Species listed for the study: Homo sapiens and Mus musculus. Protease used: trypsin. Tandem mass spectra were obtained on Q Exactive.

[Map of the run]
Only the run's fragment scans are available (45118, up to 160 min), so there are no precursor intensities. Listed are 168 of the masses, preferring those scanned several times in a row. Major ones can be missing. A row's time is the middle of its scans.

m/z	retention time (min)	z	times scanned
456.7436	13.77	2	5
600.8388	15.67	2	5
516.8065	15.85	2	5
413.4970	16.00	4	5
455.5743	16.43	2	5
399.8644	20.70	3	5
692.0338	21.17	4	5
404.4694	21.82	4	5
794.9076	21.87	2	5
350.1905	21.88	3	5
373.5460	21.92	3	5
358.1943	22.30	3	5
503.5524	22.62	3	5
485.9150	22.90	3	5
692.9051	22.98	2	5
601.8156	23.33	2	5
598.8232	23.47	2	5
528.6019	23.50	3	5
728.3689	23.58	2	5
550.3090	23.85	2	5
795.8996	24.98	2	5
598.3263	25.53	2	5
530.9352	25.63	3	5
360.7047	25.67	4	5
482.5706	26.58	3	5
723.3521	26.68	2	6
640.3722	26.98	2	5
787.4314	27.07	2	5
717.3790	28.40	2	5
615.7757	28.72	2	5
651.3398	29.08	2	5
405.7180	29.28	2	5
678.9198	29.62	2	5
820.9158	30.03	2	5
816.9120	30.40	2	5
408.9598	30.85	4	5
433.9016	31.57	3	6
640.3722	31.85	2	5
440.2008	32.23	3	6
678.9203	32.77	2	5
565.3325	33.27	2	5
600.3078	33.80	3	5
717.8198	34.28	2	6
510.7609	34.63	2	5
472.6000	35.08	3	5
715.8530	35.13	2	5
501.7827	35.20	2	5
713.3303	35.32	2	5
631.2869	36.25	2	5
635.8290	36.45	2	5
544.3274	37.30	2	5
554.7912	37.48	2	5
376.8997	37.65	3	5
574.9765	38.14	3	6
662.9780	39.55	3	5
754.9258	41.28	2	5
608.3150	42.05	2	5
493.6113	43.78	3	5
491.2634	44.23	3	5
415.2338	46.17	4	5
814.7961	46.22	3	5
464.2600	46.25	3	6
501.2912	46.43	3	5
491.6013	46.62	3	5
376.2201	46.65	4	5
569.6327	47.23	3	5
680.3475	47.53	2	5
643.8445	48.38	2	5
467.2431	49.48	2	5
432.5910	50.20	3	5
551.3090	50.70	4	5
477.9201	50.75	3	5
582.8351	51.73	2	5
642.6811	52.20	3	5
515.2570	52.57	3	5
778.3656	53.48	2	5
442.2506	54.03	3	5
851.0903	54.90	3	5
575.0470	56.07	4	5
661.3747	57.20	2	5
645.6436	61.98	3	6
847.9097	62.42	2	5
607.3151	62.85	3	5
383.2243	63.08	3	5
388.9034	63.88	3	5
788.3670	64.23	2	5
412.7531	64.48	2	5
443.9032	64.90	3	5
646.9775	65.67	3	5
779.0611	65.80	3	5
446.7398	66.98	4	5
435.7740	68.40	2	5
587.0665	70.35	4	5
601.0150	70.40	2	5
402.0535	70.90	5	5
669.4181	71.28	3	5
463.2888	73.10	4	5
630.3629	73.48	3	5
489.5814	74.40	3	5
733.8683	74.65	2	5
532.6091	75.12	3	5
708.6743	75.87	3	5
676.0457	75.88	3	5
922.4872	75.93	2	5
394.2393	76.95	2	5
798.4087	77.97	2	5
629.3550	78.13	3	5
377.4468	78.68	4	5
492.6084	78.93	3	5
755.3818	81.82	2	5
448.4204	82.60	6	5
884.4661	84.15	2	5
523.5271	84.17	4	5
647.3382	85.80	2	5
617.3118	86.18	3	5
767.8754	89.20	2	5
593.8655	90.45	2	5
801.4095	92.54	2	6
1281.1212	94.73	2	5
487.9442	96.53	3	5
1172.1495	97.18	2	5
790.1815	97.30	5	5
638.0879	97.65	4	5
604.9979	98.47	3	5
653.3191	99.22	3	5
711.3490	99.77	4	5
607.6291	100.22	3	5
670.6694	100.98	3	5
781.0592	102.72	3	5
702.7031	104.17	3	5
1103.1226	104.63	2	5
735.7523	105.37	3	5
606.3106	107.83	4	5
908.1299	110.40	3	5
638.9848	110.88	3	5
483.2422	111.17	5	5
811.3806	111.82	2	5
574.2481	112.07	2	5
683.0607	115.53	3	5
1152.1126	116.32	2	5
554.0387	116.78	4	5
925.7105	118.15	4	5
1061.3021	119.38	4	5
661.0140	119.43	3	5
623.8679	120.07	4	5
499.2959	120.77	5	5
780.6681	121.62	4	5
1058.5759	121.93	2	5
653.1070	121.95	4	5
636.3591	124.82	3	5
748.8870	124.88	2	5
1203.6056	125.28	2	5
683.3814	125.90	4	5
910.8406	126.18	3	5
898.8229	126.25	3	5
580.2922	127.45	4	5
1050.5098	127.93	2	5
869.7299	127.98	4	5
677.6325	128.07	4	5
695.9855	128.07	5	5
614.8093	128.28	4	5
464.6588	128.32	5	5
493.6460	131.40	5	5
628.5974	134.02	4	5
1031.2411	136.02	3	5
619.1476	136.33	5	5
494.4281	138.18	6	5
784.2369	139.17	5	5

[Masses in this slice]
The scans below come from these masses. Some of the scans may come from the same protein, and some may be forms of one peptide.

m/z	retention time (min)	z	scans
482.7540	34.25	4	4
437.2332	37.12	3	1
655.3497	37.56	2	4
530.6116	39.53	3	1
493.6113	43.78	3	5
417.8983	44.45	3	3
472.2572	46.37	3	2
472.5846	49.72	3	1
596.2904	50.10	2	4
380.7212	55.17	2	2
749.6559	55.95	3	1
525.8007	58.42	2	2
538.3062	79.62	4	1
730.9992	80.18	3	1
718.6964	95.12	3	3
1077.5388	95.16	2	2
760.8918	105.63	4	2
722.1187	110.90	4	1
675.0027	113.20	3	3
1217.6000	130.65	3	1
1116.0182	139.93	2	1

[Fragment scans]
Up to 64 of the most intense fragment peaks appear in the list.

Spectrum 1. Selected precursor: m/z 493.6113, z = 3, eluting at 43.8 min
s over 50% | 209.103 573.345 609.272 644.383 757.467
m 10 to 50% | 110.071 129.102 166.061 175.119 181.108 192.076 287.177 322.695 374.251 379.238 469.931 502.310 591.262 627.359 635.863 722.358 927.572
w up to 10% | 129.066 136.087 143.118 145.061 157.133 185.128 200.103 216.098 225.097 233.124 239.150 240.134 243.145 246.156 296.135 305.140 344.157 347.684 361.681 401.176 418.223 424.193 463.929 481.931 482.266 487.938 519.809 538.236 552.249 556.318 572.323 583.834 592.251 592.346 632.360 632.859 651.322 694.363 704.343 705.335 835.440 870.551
Putative IDs:
* AHSGAQGLLAAQKAR (99%)
Protein: Tyrosine--tRNA ligase, mitochondrial (YARS2, Q9Y2Z4)
Marked peaks:
- y1, 175.119
- y2, 246.156
- y3, 374.251
- y4, 502.310
- y5, 573.345
- y5++, 287.177
- y6, 644.383
- y6++, 322.695
- y7, 757.467
- y7++, 379.238
- y8, 870.551
- y9, 927.572
- y12++, 592.346
- y13++, 635.863
- y14+++, 469.931
- b2, 209.103
- b3, 296.135
- b5, 424.193
- b6, 552.249
- b7, 609.272
- b7++, 305.140
- b8, 722.358
- b8++, 361.681
- b9, 835.440
- b9++, 418.223
- y4-NH3++, 243.145
- y5-NH3, 556.318
- y6-NH3, 627.359
- y10-NH3++, 519.809
- y12-NH3++, 583.834
- b7-H2O, 591.262
- b7-NH3, 592.251
- b8-H2O, 704.343
- b8-NH3, 705.335
- a2, 181.108
- a8, 694.363
- precursor-NH3+++, 487.938
- internal-GA, 129.066
- internal-SG, 145.061
- internal-LA-CO, 157.133
- internal-LA, 185.128
- internal-AQ, 200.103
- internal-SGA, 216.098
- internal-HS, 225.097
- internal-SGAQ, 344.157
- imm. H, 110.071

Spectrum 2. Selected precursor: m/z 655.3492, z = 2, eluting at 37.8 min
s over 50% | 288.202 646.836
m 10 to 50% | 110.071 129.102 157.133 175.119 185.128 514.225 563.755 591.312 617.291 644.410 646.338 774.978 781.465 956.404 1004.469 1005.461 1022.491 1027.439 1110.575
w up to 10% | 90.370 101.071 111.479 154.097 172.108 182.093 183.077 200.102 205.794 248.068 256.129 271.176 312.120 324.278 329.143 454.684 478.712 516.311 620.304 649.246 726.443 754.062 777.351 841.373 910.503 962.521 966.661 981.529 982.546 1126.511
Putative IDs:
* QAEAEHKIDLR (99%)
Protein: Catechol O-methyltransferase domain-containing protein 1 (COMTD1, Q86VU5)
Marked peaks:
- y1, 175.119
- y2, 288.202
- y4, 516.311
- y5, 644.410
- y6, 781.465
- y7, 910.503
- y8, 981.529
- y9, 1110.575
- y10++, 591.312
- b2, 200.102
- b3, 329.143
- b9, 1022.491
- y2-NH3, 271.176
- b2-H2O, 182.093
- b2-NH3, 183.077
- b3-NH3, 312.120
- b6-NH3, 649.246
- b7-NH3, 777.351
- b9-H2O, 1004.469
- b9-NH3, 1005.461
- a1, 101.071
- a2, 172.108
- precursor-H2O++, 646.338
- precursor-NH3++, 646.836
- imm. H, 110.071
Probable co-eluting peptide: ALVADSHPESER, charge 2, m/z 655.82; its peaks: b2 185.128, y7 841.373, y8 956.404, y9 1027.439, y10 1126.511

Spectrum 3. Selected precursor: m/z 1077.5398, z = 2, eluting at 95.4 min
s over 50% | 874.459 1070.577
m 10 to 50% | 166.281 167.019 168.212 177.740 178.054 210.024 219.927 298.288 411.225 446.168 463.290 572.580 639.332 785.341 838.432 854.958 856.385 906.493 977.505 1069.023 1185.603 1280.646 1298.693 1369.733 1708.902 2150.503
Putative IDs:
* MGGEAPELALDPVPQDASTKK (90%)
Protein: Apoptosis regulator BAX (BAX, Q07812)
Marked peaks:
- y4, 463.290
- y8, 874.459
- y10, 1070.577
- y11, 1185.603
- y12, 1298.693
- y13, 1369.733
- y16, 1708.902
- y16++, 854.958
- b5, 446.168
- b8, 785.341
- b9, 856.385
- precursor-NH3++, 1069.023
- internal-APEL, 411.225
- internal-PELALD, 639.332

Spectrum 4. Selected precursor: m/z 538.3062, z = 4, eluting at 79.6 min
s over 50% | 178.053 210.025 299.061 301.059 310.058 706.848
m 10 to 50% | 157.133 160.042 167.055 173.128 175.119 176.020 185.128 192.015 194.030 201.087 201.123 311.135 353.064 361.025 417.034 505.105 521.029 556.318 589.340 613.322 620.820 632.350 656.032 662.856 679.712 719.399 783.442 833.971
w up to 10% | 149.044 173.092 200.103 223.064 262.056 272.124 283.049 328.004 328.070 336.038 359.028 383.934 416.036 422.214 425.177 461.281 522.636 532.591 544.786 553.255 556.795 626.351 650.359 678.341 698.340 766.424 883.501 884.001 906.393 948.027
Putative IDs:
* LAAEVTKLVHGREGLDSAKR (99%)
Protein: Tyrosine--tRNA ligase, mitochondrial (YARS2, Q9Y2Z4)
Marked peaks:
- y1, 175.119
- y4, 461.281
- y10++, 544.786
- y11++, 613.322
- y12++, 662.856
- y13++, 719.399
- y14++, 783.442
- y14+++, 522.636
- y15++, 833.971
- y15+++, 556.318
- y16++, 883.501
- y16+++, 589.340
- y17++, 948.027
- y17+++, 632.350
- y18+++, 656.032
- y19+++, 679.712
- b2, 185.128
- a2, 157.133
- internal-AAE, 272.124
- y16++ 13C, 884.001

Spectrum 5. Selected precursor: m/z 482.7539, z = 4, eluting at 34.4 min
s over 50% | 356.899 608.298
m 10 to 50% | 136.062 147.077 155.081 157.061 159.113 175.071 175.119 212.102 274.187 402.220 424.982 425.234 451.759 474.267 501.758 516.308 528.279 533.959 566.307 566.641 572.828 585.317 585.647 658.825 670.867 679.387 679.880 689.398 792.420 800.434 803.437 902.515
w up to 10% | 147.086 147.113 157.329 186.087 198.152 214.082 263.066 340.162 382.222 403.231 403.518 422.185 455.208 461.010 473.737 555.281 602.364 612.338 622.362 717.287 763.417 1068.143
Putative IDs:
* SSGPGGQNVNKVNSKAEVR (99%)
Protein: Large ribosomal subunit protein mL62 (MRPL58, Q14197)
Marked peaks:
- y1, 175.119
- y2, 274.187
- y3, 403.231
- y4, 474.267
- y5, 602.364
- y6, 689.398
- y7, 803.437
- y7++, 402.220
- y8, 902.515
- y8++, 451.759
- y10++, 572.828
- y10+++, 382.222
- y11++, 622.362
- y12++, 679.387
- y15++, 800.434
- y15+++, 533.959
- y16+++, 566.307
- y16++++, 424.982
- y17+++, 585.317
- b2, 175.071
- y12-NH3++, 670.867
- y14-NH3++, 763.417
- b2-H2O, 157.061
- b3-H2O, 214.082
- a2, 147.077
- internal-GP, 155.081
- internal-GQ, 186.087
- internal-GPG, 212.102
- internal-PGGQ, 340.162
- y16++++ 13C, 425.234
- y16+++ 13C, 566.641
- y17+++ 13C, 585.647

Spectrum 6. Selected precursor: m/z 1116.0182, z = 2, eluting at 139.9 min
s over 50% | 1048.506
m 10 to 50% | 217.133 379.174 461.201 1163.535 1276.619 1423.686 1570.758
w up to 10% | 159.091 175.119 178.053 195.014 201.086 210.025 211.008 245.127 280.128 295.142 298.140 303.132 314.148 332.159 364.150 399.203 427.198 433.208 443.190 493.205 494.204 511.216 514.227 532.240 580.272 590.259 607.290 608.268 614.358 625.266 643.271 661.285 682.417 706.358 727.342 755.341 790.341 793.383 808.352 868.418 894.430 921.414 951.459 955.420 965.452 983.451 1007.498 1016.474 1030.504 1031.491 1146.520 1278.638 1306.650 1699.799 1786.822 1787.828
Putative IDs:
* EAPFSEFFLDPGTSVLDTCR (99%)
Protein: Tyrosine--tRNA ligase, mitochondrial (YARS2, Q9Y2Z4)
Marked peaks:
- y1, 175.119
- y3, 379.174
- y4, 494.204
- y5, 607.290
- y6, 706.358
- y7, 793.383
- y8, 894.430
- y9, 951.459
- y10, 1048.506
- y11, 1163.535
- y12, 1276.619
- y13, 1423.686
- y14, 1570.758
- y15, 1699.799
- y16, 1786.822
- b2, 201.086
- b3, 298.140
- b5, 532.240
- b6, 661.285
- b7, 808.352
- b8, 955.420
- y5-NH3, 590.259
- y10-H2O, 1030.504
- y10-NH3, 1031.491
- y11-NH3, 1146.520
- b3-H2O, 280.128
- b4-H2O, 427.198
- b5-H2O, 514.227
- b6-H2O, 643.271
- b7-H2O, 790.341
- internal-PF-CO, 217.133
- internal-PF, 245.127
- internal-FF, 295.142
- internal-PFS-H2O, 314.148
- internal-PFS, 332.159
- internal-FSE, 364.150
- internal-PFSE, 461.201
- internal-FSEF, 511.216
- internal-PFSEF, 608.268
- internal-PFSEFF, 755.341
- y16 13C, 1787.828

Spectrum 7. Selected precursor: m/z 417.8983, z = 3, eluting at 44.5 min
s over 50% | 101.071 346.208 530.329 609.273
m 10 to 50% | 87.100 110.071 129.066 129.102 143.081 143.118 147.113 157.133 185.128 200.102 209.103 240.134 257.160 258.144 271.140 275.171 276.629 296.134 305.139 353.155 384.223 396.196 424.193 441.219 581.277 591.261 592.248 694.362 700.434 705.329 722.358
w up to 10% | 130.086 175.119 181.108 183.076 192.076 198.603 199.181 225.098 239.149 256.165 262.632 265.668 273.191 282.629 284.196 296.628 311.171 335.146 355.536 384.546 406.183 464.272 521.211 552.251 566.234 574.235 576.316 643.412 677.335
Against scan 1, this peptide measures about 227.14 Da lighter. Shared peaks include scan 1's b2, b3, b5, b6, b7, b7++ and b8. Moved by the same mass, divided by the ion's charge: that scan's y3 to 147.113 (y1 here), y4 to 275.171 (y2 here), y5 to 346.208 (y3 here), y7 to 530.329 (y5 here), y7++ to 265.668 (y5++ here).
Putative IDs:
* AHSGAQGLLAAQK (99%)
Protein: Tyrosine--tRNA ligase, mitochondrial (YARS2, Q9Y2Z4)
Marked peaks:
- y1, 147.113
- y2, 275.171
- y3, 346.208
- y5, 530.329
- y5++, 265.668
- y6, 643.412
- y7, 700.434
- b2, 209.103
- b3, 296.134
- b4, 353.155
- b5, 424.193
- b6, 552.251
- b6++, 276.629
- b7, 609.273
- b7++, 305.139
- b8, 722.358
- y1-H2O, 129.102
- y1-NH3, 130.086
- y2-H2O, 257.160
- y2-NH3, 258.144
- b4-H2O, 335.146
- b5-H2O, 406.183
- b7-H2O, 591.261
- b7-NH3, 592.248
- b7-NH3++, 296.628
- b8-NH3, 705.329
- a2, 181.108
- a5, 396.196
- a7, 581.277
- a8, 694.362
- internal-GA, 129.066
- internal-AA, 143.081
- internal-LA-CO, 157.133
- internal-LA, 185.128
- internal-AQ, 200.102
- internal-HS, 225.098
- internal-LAA, 256.165
- internal-AAQ, 271.140
- internal-GLL, 284.196
- internal-LAAQ, 384.223
- imm. Q, 101.071
- imm. H, 110.071

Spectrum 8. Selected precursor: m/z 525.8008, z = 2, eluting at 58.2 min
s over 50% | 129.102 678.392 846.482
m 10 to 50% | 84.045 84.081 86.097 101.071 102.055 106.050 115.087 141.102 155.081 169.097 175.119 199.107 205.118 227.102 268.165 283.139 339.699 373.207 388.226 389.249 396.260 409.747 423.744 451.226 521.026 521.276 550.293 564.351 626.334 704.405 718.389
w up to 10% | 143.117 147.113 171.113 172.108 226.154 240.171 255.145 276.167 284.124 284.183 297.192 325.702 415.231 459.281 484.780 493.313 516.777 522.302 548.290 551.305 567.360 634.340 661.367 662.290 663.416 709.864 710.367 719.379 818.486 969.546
Putative IDs:
* KPGLPGQPAVS (99%)
Protein: Serine--tRNA ligase, mitochondrial (SARS2, Q9NP81)
Marked peaks:
- y1, 106.050
- y2, 205.118
- y4, 373.207
- b2, 226.154
- b4, 396.260
- b5, 493.313
- b7, 678.392
- b7++, 339.699
- b8++, 388.226
- b9, 846.482
- b9++, 423.744
- b7-NH3, 661.367
- b9-NH3++, 415.231
- a9, 818.486
- internal-PGL, 268.165
- internal-PGQ, 283.139
- internal-PGQPA, 451.226
- internal-PGLPGQ, 550.293
- imm. Q-NH3, 84.045
- imm. K-NH3, 84.081
- imm. L/I, 86.097
- imm. Q, 101.071

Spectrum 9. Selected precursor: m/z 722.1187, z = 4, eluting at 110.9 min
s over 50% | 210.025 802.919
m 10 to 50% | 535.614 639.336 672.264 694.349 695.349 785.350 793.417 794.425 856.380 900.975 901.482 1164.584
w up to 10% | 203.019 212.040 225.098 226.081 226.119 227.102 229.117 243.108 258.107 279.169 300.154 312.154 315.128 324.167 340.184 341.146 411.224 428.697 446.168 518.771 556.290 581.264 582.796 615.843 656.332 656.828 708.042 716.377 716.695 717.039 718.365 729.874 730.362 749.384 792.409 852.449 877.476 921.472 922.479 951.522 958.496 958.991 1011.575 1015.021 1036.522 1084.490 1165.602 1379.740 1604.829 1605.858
Putative IDs:
* MGGEAPELALDPVPQDASTKKLSEC(cam)LK picked at isotope +1 (90%)
Protein: Apoptosis regulator BAX (BAX, Q07812)
Marked peaks:
- y6, 749.384
- y7, 877.476
- y12, 1379.740
- y14, 1604.829
- y14++, 802.919
- y14+++, 535.614
- y15++, 852.449
- y16++, 900.975
- y17++, 958.496
- y17+++, 639.336
- y18++, 1015.021
- b5, 446.168
- b7, 672.264
- b8, 785.350
- b9, 856.380
- b11, 1084.490
- internal-GEA, 258.107
- internal-ALD, 300.154
- internal-DPV, 312.154
- internal-QDA, 315.128
- internal-PEL, 340.184
- internal-PQD, 341.146
- internal-APEL, 411.224
- y16++ 13C, 901.482
- y17++ 13C, 958.991

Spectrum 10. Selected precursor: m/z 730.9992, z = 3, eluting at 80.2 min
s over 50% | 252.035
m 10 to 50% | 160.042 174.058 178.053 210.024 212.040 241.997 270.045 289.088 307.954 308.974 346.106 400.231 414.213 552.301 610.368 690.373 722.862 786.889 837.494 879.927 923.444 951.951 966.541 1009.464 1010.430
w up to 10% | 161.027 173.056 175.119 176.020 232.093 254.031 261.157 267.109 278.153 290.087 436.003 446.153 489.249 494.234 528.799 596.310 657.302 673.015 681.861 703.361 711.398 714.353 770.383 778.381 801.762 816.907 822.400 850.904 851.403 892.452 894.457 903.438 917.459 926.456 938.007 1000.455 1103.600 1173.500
Putative IDs:
* (ac)-MDGSGEQPRGGGPTSSEQIMK (99%)
Protein: Apoptosis regulator BAX (BAX, Q07812)
Marked peaks:
- y2, 278.153
- y7, 822.400
- y8, 923.444
- y14++, 722.862
- y15++, 786.889
- y17++, 879.927
- y19++, 951.951
- y20++, 1009.464
- b1, 174.058
- b2, 289.088
- b3, 346.106
- y14-NH3++, 714.353
- y15-NH3++, 778.381
- y20-H2O++, 1000.455

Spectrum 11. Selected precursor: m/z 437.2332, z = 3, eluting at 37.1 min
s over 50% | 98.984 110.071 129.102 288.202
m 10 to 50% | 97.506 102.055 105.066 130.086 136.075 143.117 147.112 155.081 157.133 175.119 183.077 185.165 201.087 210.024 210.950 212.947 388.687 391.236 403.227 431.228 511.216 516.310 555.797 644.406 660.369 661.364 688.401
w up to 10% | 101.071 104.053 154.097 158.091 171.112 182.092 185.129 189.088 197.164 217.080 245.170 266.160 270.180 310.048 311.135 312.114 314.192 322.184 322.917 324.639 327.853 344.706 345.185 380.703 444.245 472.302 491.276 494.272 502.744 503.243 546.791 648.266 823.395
The same neutral mass as scan 2, in a different charge state. Shared peaks include scan 2's y1, y2, y4 and y5.
Putative IDs:
* QAEAEHKIDLR (99%)
Protein: Catechol O-methyltransferase domain-containing protein 1 (COMTD1, Q86VU5)
Marked peaks:
- y1, 175.119
- y2, 288.202
- y3, 403.227
- y4, 516.310
- y5, 644.406
- y6++, 391.236
- y8++, 491.276
- y8+++, 327.853
- y9++, 555.797
- y1-NH3, 158.091
- y5-NH3++, 314.192
- y9-H2O++, 546.791
- b2-H2O, 182.092
- b2-NH3, 183.077
- b3-H2O, 311.135
- b3-NH3, 312.114
- b5-H2O, 511.216
- b6-H2O, 648.266
- b6-H2O++, 324.639
- b7-H2O++, 388.687
- b9-H2O++, 502.744
- a1, 101.071
- precursor-H2O+++, 431.228
- internal-AE, 201.087
- internal-HK, 266.160
- internal-HKID, 494.272
- imm. E, 102.055
- imm. H, 110.071
- b9-H2O++ 13C, 503.243

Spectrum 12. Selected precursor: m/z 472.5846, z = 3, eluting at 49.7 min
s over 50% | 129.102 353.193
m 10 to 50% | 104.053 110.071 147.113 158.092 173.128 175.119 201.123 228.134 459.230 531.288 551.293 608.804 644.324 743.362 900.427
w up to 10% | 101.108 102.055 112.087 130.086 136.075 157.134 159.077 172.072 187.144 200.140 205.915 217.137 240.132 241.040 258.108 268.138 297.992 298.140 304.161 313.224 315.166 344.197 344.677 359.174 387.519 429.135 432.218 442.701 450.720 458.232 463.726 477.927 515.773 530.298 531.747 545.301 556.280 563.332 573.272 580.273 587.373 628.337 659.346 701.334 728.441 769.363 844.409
Putative IDs:
* KAN(deam)AIPDGPRGYR (98%)
Protein: Tyrosine--tRNA ligase, mitochondrial (YARS2, Q9Y2Z4)
Marked peaks:
- y1, 175.119
- y6++, 353.193
- y8++, 459.230
- y9++, 515.773
- y10++, 551.293
- y11++, 608.804
- y12++, 644.324
- b2, 200.140
- b3, 315.166
- y1-NH3, 158.092
- y6-NH3++, 344.677
- y8-NH3, 900.427
- y8-NH3++, 450.720
- b3-NH3, 298.140
- a1, 101.108
- internal-AN(deam)A, 258.108
- imm. R-NH3, 112.087
- imm. Y, 136.075

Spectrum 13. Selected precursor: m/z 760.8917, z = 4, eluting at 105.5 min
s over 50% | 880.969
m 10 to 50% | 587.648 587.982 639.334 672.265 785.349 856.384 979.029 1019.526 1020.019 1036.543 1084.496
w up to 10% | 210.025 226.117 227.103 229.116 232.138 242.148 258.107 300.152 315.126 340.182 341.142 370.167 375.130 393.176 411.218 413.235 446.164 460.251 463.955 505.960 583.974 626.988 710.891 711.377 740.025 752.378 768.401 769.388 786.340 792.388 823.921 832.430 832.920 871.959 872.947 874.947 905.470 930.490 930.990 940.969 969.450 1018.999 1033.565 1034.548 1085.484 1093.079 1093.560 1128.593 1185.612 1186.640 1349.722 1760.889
Compared with scan 3, the neutral mass is about 886.47 Da heavier. The peaks in common include that scan's b5, b8 and b9.
Putative IDs:
* MGGEAPELALDPVPQDASTKKLSEC(cam)LKR (99%)
Protein: Apoptosis regulator BAX (BAX, Q07812)
Marked peaks:
- y6, 792.388
- y7, 905.470
- y8, 1033.565
- y11, 1349.722
- y12++, 710.891
- y13++, 768.401
- y14++, 832.430
- y15, 1760.889
- y15++, 880.969
- y15+++, 587.648
- y16++, 930.490
- y17++, 979.029
- y18++, 1036.543
- y19++, 1093.079
- y20++, 1128.593
- b4, 375.130
- b5, 446.164
- b7, 672.265
- b8, 785.349
- b9, 856.384
- b10, 969.450
- b11, 1084.496
- y14-NH3++, 823.921
- y15-H2O++, 871.959
- internal-PQ, 226.117
- internal-PE, 227.103
- internal-LD, 229.116
- internal-GEA, 258.107
- internal-ALD, 300.152
- internal-QDA, 315.126
- internal-PEL, 340.182
- internal-PQD, 341.142
- internal-APEL, 411.218
- internal-LALD, 413.235
- internal-PELALD, 639.334
- y15+++ 13C, 587.982
- y16++ 13C, 930.990

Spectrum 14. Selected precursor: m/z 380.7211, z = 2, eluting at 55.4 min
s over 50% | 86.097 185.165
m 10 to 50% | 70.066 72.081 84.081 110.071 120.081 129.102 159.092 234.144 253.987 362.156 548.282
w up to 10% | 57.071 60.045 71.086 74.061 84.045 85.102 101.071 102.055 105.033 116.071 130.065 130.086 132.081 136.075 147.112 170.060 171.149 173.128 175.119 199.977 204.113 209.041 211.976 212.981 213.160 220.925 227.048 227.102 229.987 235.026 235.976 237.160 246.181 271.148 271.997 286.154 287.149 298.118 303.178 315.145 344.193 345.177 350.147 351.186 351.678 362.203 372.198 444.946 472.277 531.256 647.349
Putative IDs:
* LVWGASK (98%)
Protein: Elongation factor 1-delta (EEF1D, P29692)
Marked peaks:
- y1, 147.112
- y2, 234.144
- y4, 362.203
- y5, 548.282
- y6, 647.349
- b2, 213.160
- y1-H2O, 129.102
- y1-NH3, 130.086
- y4-H2O, 344.193
- y4-NH3, 345.177
- y5-NH3, 531.256
- a2, 185.165
- internal-VW, 286.154
- internal-WGA, 315.145
- imm. S, 60.045
- imm. V, 72.081
- imm. K-NH3, 84.081
- imm. L/I, 86.097
- imm. W, 159.092

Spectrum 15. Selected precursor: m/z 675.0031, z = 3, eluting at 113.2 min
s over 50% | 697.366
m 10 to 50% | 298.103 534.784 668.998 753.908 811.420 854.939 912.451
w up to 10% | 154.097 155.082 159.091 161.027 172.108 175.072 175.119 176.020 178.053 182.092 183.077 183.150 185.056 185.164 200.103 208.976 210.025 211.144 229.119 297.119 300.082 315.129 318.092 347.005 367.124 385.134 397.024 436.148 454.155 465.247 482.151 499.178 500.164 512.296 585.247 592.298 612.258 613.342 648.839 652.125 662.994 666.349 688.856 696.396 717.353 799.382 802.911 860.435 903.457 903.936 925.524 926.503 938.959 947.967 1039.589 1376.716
Putative IDs:
* QADSDIPLDRLTISYC(cam)R (99%)
Protein: Large ribosomal subunit protein mL62 (MRPL58, Q14197)
Marked peaks:
- y1, 175.119
- y4, 585.247
- y6, 799.382
- y7, 912.451
- y8++, 534.784
- y9++, 592.298
- y10++, 648.839
- y11++, 697.366
- y12++, 753.908
- y13++, 811.420
- y14++, 854.939
- y16++, 947.967
- b2, 200.103
- b3, 315.129
- y11-NH3++, 688.856
- y13-NH3++, 802.911
- y15-NH3++, 903.936
- y16-H2O++, 938.959
- b2-H2O, 182.092
- b2-NH3, 183.077
- b3-H2O, 297.119
- b3-NH3, 298.103
- b4-NH3, 385.134
- b5-H2O, 499.178
- b5-NH3, 500.164
- b6-H2O, 612.258
- a2, 172.108
- precursor-H2O+++, 668.998
- internal-IP-CO, 183.150
- internal-IP, 211.144
- internal-DI, 229.119
- internal-DSD-H2O, 300.082
- internal-DSD, 318.092

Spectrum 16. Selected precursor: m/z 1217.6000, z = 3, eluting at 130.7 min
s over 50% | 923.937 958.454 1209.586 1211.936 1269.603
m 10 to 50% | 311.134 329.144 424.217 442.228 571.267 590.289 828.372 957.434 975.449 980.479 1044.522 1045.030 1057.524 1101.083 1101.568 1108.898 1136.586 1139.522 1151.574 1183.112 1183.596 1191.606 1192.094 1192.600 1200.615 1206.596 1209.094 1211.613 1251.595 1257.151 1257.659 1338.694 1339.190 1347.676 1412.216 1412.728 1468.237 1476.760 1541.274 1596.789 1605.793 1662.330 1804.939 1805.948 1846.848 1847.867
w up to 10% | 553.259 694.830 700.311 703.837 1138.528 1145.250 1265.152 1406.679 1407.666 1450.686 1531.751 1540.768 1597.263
Putative IDs:
* EAQLEEQFYLQALKLPNQTHPDVPVGDESQAR (90%)
Protein: Serine--tRNA ligase, mitochondrial (SARS2, Q9NP81)
Marked peaks:
- y5, 590.289
- y9, 958.454
- y10, 1057.524
- y12, 1269.603
- y13, 1406.679
- y13++, 703.837
- y17, 1846.848
- y17++, 923.937
- y18++, 980.479
- y19++, 1044.522
- y20++, 1101.083
- y21++, 1136.586
- y22++, 1200.615
- y23++, 1257.151
- y24++, 1338.694
- y25++, 1412.216
- y27++, 1540.768
- b3, 329.144
- b4, 442.228
- b5, 571.267
- b6, 700.311
- b7, 828.372
- b8, 975.449
- b10, 1251.595
- b12, 1450.686
- b15, 1804.939
- b20++, 1191.606
- y13-H2O++, 694.830
- y22-NH3++, 1192.094
- y27-H2O++, 1531.751
- y28-NH3++, 1596.789
- b3-H2O, 311.134
- b4-H2O, 424.217
- b5-H2O, 553.259
- b8-H2O, 957.434
- b20-NH3++, 1183.112
- precursor-H2O+++, 1211.613
- precursor-NH3+++, 1211.936
- y19++ 13C, 1045.030
- y22-NH3++ 13C, 1192.600
- y23++ 13C, 1257.659
- y24++ 13C, 1339.190
- y25++ 13C, 1412.728
- y27++ 13C, 1541.274
- b15 13C, 1805.948
- y17 13C, 1847.867

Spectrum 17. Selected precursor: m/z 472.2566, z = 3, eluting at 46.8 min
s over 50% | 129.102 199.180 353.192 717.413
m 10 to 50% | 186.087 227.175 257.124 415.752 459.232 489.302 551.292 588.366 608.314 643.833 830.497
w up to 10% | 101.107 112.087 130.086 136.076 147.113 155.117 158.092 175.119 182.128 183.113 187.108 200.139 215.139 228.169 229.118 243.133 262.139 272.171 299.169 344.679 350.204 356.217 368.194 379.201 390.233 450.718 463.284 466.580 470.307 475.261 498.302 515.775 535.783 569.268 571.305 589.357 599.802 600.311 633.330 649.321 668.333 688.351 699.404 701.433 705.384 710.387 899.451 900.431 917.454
Compared with scan 12, this peptide measures about 0.98 Da lighter. Recurring here: that scan's b2, y1, y6++, y8++, y9++ and y10++. Shifted by that mass, divided by the ion's charge: scan 12's y11++ to 608.314, y12++ to 643.833.
Putative IDs:
* KANAIPDGPRGYR (99%)
Protein: Tyrosine--tRNA ligase, mitochondrial (YARS2, Q9Y2Z4)
Marked peaks:
- y1, 175.119
- y6, 705.384
- y6++, 353.192
- y8, 917.454
- y8++, 459.232
- y9++, 515.775
- y10++, 551.292
- y11++, 608.314
- y12++, 643.833
- b2, 200.139
- b5, 498.302
- b7, 710.387
- y1-NH3, 158.092
- y6-NH3, 688.351
- y6-NH3++, 344.679
- y8-H2O, 899.451
- y8-NH3, 900.431
- y8-NH3++, 450.718
- y11-NH3++, 599.802
- b2-H2O, 182.128
- b2-NH3, 183.113
- b4-NH3, 368.194
- a1, 101.107
- a5, 470.307
- precursor-NH3+++, 466.580
- internal-AN, 186.087
- internal-ANA, 257.124
- internal-NAI, 299.169
- imm. R-NH3, 112.087
- imm. Y, 136.076
Probable co-eluting peptide: ILEVVKDK, charge 2, m/z 472.29; its peaks: y1 147.113, b2 227.175, y2 262.139, b3 356.217, y3 390.233, y4 489.302, y6 717.413, y7 830.497

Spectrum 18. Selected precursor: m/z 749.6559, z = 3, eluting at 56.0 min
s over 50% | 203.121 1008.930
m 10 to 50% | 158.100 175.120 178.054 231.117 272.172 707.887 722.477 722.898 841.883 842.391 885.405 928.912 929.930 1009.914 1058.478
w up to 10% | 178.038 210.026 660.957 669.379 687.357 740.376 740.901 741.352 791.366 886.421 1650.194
Putative IDs:
* MVC(cam)SSTC(cam)YRAETNTGQEPR (90%)
Protein: Serine--tRNA ligase, mitochondrial (SARS2, Q9NP81)
Marked peaks:
- y1, 175.120
- y2, 272.172
- y6, 687.357
- y13++, 791.366
- y14++, 841.883
- y15++, 885.405
- y16++, 928.912
- y17++, 1008.930
- y18++, 1058.478
- b2, 231.117
- a2, 203.121
- y14++ 13C, 842.391

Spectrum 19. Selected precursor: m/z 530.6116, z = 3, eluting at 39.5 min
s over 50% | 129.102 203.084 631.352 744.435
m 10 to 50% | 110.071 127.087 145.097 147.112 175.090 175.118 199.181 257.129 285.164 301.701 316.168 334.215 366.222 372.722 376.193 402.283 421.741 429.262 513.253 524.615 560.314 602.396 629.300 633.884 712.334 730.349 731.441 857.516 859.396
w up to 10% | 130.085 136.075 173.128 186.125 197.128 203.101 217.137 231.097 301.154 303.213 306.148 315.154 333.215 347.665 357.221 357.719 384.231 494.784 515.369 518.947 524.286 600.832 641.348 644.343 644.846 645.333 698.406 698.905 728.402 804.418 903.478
Putative IDs:
* QRNTETEESLVKR (99%)
Protein: Guanylate kinase (GUK1, Q16774)
Marked peaks:
- y1, 175.118
- y2, 303.213
- y3, 402.283
- y4, 515.369
- y5, 602.396
- y5++, 301.701
- y6, 731.441
- y6++, 366.222
- b2, 285.164
- b5, 629.300
- b5++, 315.154
- b6, 730.349
- b7, 859.396
- y6-H2O++, 357.221
- y7-H2O++, 421.741
- y11-H2O++, 644.343
- b5-H2O++, 306.148
- b6-H2O, 712.334
- precursor-H2O+++, 524.615
- y11-H2O++ 13C, 644.846
Probable co-eluting peptide: AMIIAERQK, charge 2, m/z 530.30; its peaks: y1 147.112, b2 203.084, b3 316.168, y4 560.314, y5 631.352, y6 744.435, y7 857.516

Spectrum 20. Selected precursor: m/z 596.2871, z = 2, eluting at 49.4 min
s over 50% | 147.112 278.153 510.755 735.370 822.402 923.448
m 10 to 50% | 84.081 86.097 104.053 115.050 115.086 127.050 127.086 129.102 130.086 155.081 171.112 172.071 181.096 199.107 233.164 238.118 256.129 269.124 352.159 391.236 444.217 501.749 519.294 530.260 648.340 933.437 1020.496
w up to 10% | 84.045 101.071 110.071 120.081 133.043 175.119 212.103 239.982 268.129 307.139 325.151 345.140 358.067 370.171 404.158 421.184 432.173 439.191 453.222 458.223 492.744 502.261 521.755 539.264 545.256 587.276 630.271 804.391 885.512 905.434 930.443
Compared with scan 10, the neutral mass is about 999.42 Da lighter. The peaks in common include scan 10's y2, y7 and y8.
Putative IDs:
* GGGPTSSEQIMK (99%)
Protein: Apoptosis regulator BAX (BAX, Q07812)
Marked peaks:
- y1, 147.112
- y2, 278.153
- y3, 391.236
- y4, 519.294
- y5, 648.340
- y6, 735.370
- y7, 822.402
- y8, 923.448
- y9, 1020.496
- y9++, 510.755
- y10++, 539.264
- b2, 115.050
- b3, 172.071
- b4, 269.124
- b5, 370.171
- y1-H2O, 129.102
- y1-NH3, 130.086
- y7-H2O, 804.391
- y8-H2O, 905.434
- y8-H2O++, 453.222
- y9-H2O++, 501.749
- y10-H2O++, 530.260
- b5-H2O, 352.159
- b6-H2O, 439.191
- precursor-H2O++, 587.276
- internal-GP-CO, 127.086
- internal-GP, 155.081
- internal-PT-CO, 171.112
- internal-PT-H2O, 181.096
- internal-PT, 199.107
- internal-GGP, 212.103
- internal-GPT-H2O, 238.118
- internal-GPT, 256.129
- internal-SEQ, 345.140
- internal-SSEQ, 432.173
- internal-SEQI, 458.223
- internal-PTSSEQ, 630.271
- imm. E-H2O, 84.045
- imm. K-NH3, 84.081
- imm. L/I, 86.097
- imm. Q, 101.071
- imm. M, 104.053

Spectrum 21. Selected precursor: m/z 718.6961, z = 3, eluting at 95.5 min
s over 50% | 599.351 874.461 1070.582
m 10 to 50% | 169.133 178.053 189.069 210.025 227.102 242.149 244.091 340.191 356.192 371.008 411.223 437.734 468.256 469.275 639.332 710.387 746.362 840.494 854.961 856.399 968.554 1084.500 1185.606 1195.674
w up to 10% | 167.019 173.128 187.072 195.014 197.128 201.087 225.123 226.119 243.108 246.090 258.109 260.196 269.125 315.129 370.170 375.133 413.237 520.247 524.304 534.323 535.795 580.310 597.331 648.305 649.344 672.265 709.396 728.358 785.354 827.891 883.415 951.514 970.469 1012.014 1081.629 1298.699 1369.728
The same neutral mass as scan 3, at another charge and at about the same time. Shared peaks include that scan's b8, y8, y10, y11, y12, y13 and y16++.
Putative IDs:
* MGGEAPELALDPVPQDASTKK (99%)
Protein: Apoptosis regulator BAX (BAX, Q07812)
Marked peaks:
- y5, 534.323
- y6, 649.344
- y8, 874.461
- y8++, 437.734
- y10, 1070.582
- y10++, 535.795
- y11, 1185.606
- y12, 1298.699
- y13, 1369.728
- y16++, 854.961
- y20++, 1012.014
- b2, 189.069
- b3, 246.090
- b4, 375.133
- b7, 672.265
- b8, 785.354
- b11, 1084.500
- internal-PV-CO, 169.133
- internal-GE, 187.072
- internal-PV, 197.128
- internal-EA, 201.087
- internal-PQ, 226.119
- internal-PE, 227.102
- internal-QD, 244.091
- internal-GEA, 258.109
- internal-QDA, 315.129
- internal-APEL, 411.223
- internal-LALD, 413.237
- internal-PELAL, 524.304
- internal-PELALD, 639.332
Probable co-eluting peptide: LQNLQLQPGNAKL, charge 2, m/z 718.91; its peaks: b2 242.149, y2 260.196, b3 356.192, b4 469.275, b5 597.331, y6 599.351, y8 840.494, y9 968.554, y10 1081.629, y11 1195.674

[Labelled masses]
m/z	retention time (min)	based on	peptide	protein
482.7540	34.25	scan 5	SSGPGGQNVNKVNSKAEVR	MRPL58
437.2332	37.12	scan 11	QAEAEHKIDLR	COMTD1
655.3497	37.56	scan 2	QAEAEHKIDLR	COMTD1
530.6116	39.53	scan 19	QRNTETEESLVKR	GUK1
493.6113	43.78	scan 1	AHSGAQGLLAAQKAR	YARS2
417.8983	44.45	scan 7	AHSGAQGLLAAQK	YARS2
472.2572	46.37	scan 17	KANAIPDGPRGYR	YARS2
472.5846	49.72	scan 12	KAN(deam)AIPDGPRGYR	YARS2
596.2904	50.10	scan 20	GGGPTSSEQIMK	BAX
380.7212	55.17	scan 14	LVWGASK	EEF1D
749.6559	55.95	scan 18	MVC(cam)SSTC(cam)YRAETNTGQEPR	SARS2
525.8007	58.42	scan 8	KPGLPGQPAVS	SARS2
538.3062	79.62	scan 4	LAAEVTKLVHGREGLDSAKR	YARS2
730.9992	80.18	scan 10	(ac)-MDGSGEQPRGGGPTSSEQIMK	BAX
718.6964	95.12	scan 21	MGGEAPELALDPVPQDASTKK	BAX
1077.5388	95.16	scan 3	MGGEAPELALDPVPQDASTKK	BAX
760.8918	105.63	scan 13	MGGEAPELALDPVPQDASTKKLSEC(cam)LKR	BAX
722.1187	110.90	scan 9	MGGEAPELALDPVPQDASTKKLSEC(cam)LK picked at isotope +1	BAX
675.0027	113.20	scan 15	QADSDIPLDRLTISYC(cam)R	MRPL58
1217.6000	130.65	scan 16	EAQLEEQFYLQALKLPNQTHPDVPVGDESQAR	SARS2
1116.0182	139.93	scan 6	EAPFSEFFLDPGTSVLDTCR	YARS2

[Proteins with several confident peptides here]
- Scans 1, 4, 6, 7, 12 and 17: 5 peptides of Tyrosine--tRNA ligase, mitochondrial (YARS2, Q9Y2Z4). These scans cover residues 31-45, 349-368 and 395-427 of its 477 residues.
- Scans 3, 9, 10, 13, 20 and 21: 5 peptides of Apoptosis regulator BAX (BAX, Q07812). These scans cover residues 1-21 and 38-65 of its 192 residues.
- Scans 5 and 15: 2 peptides of Large ribosomal subunit protein mL62 (MRPL58, Q14197). These scans cover residues 67-102 of its 206 residues.
- Scans 8, 16 and 18: 3 peptides of Serine--tRNA ligase, mitochondrial (SARS2, Q9NP81). These scans cover residues 156-187, 322-340 and 508-518 of its 518 residues.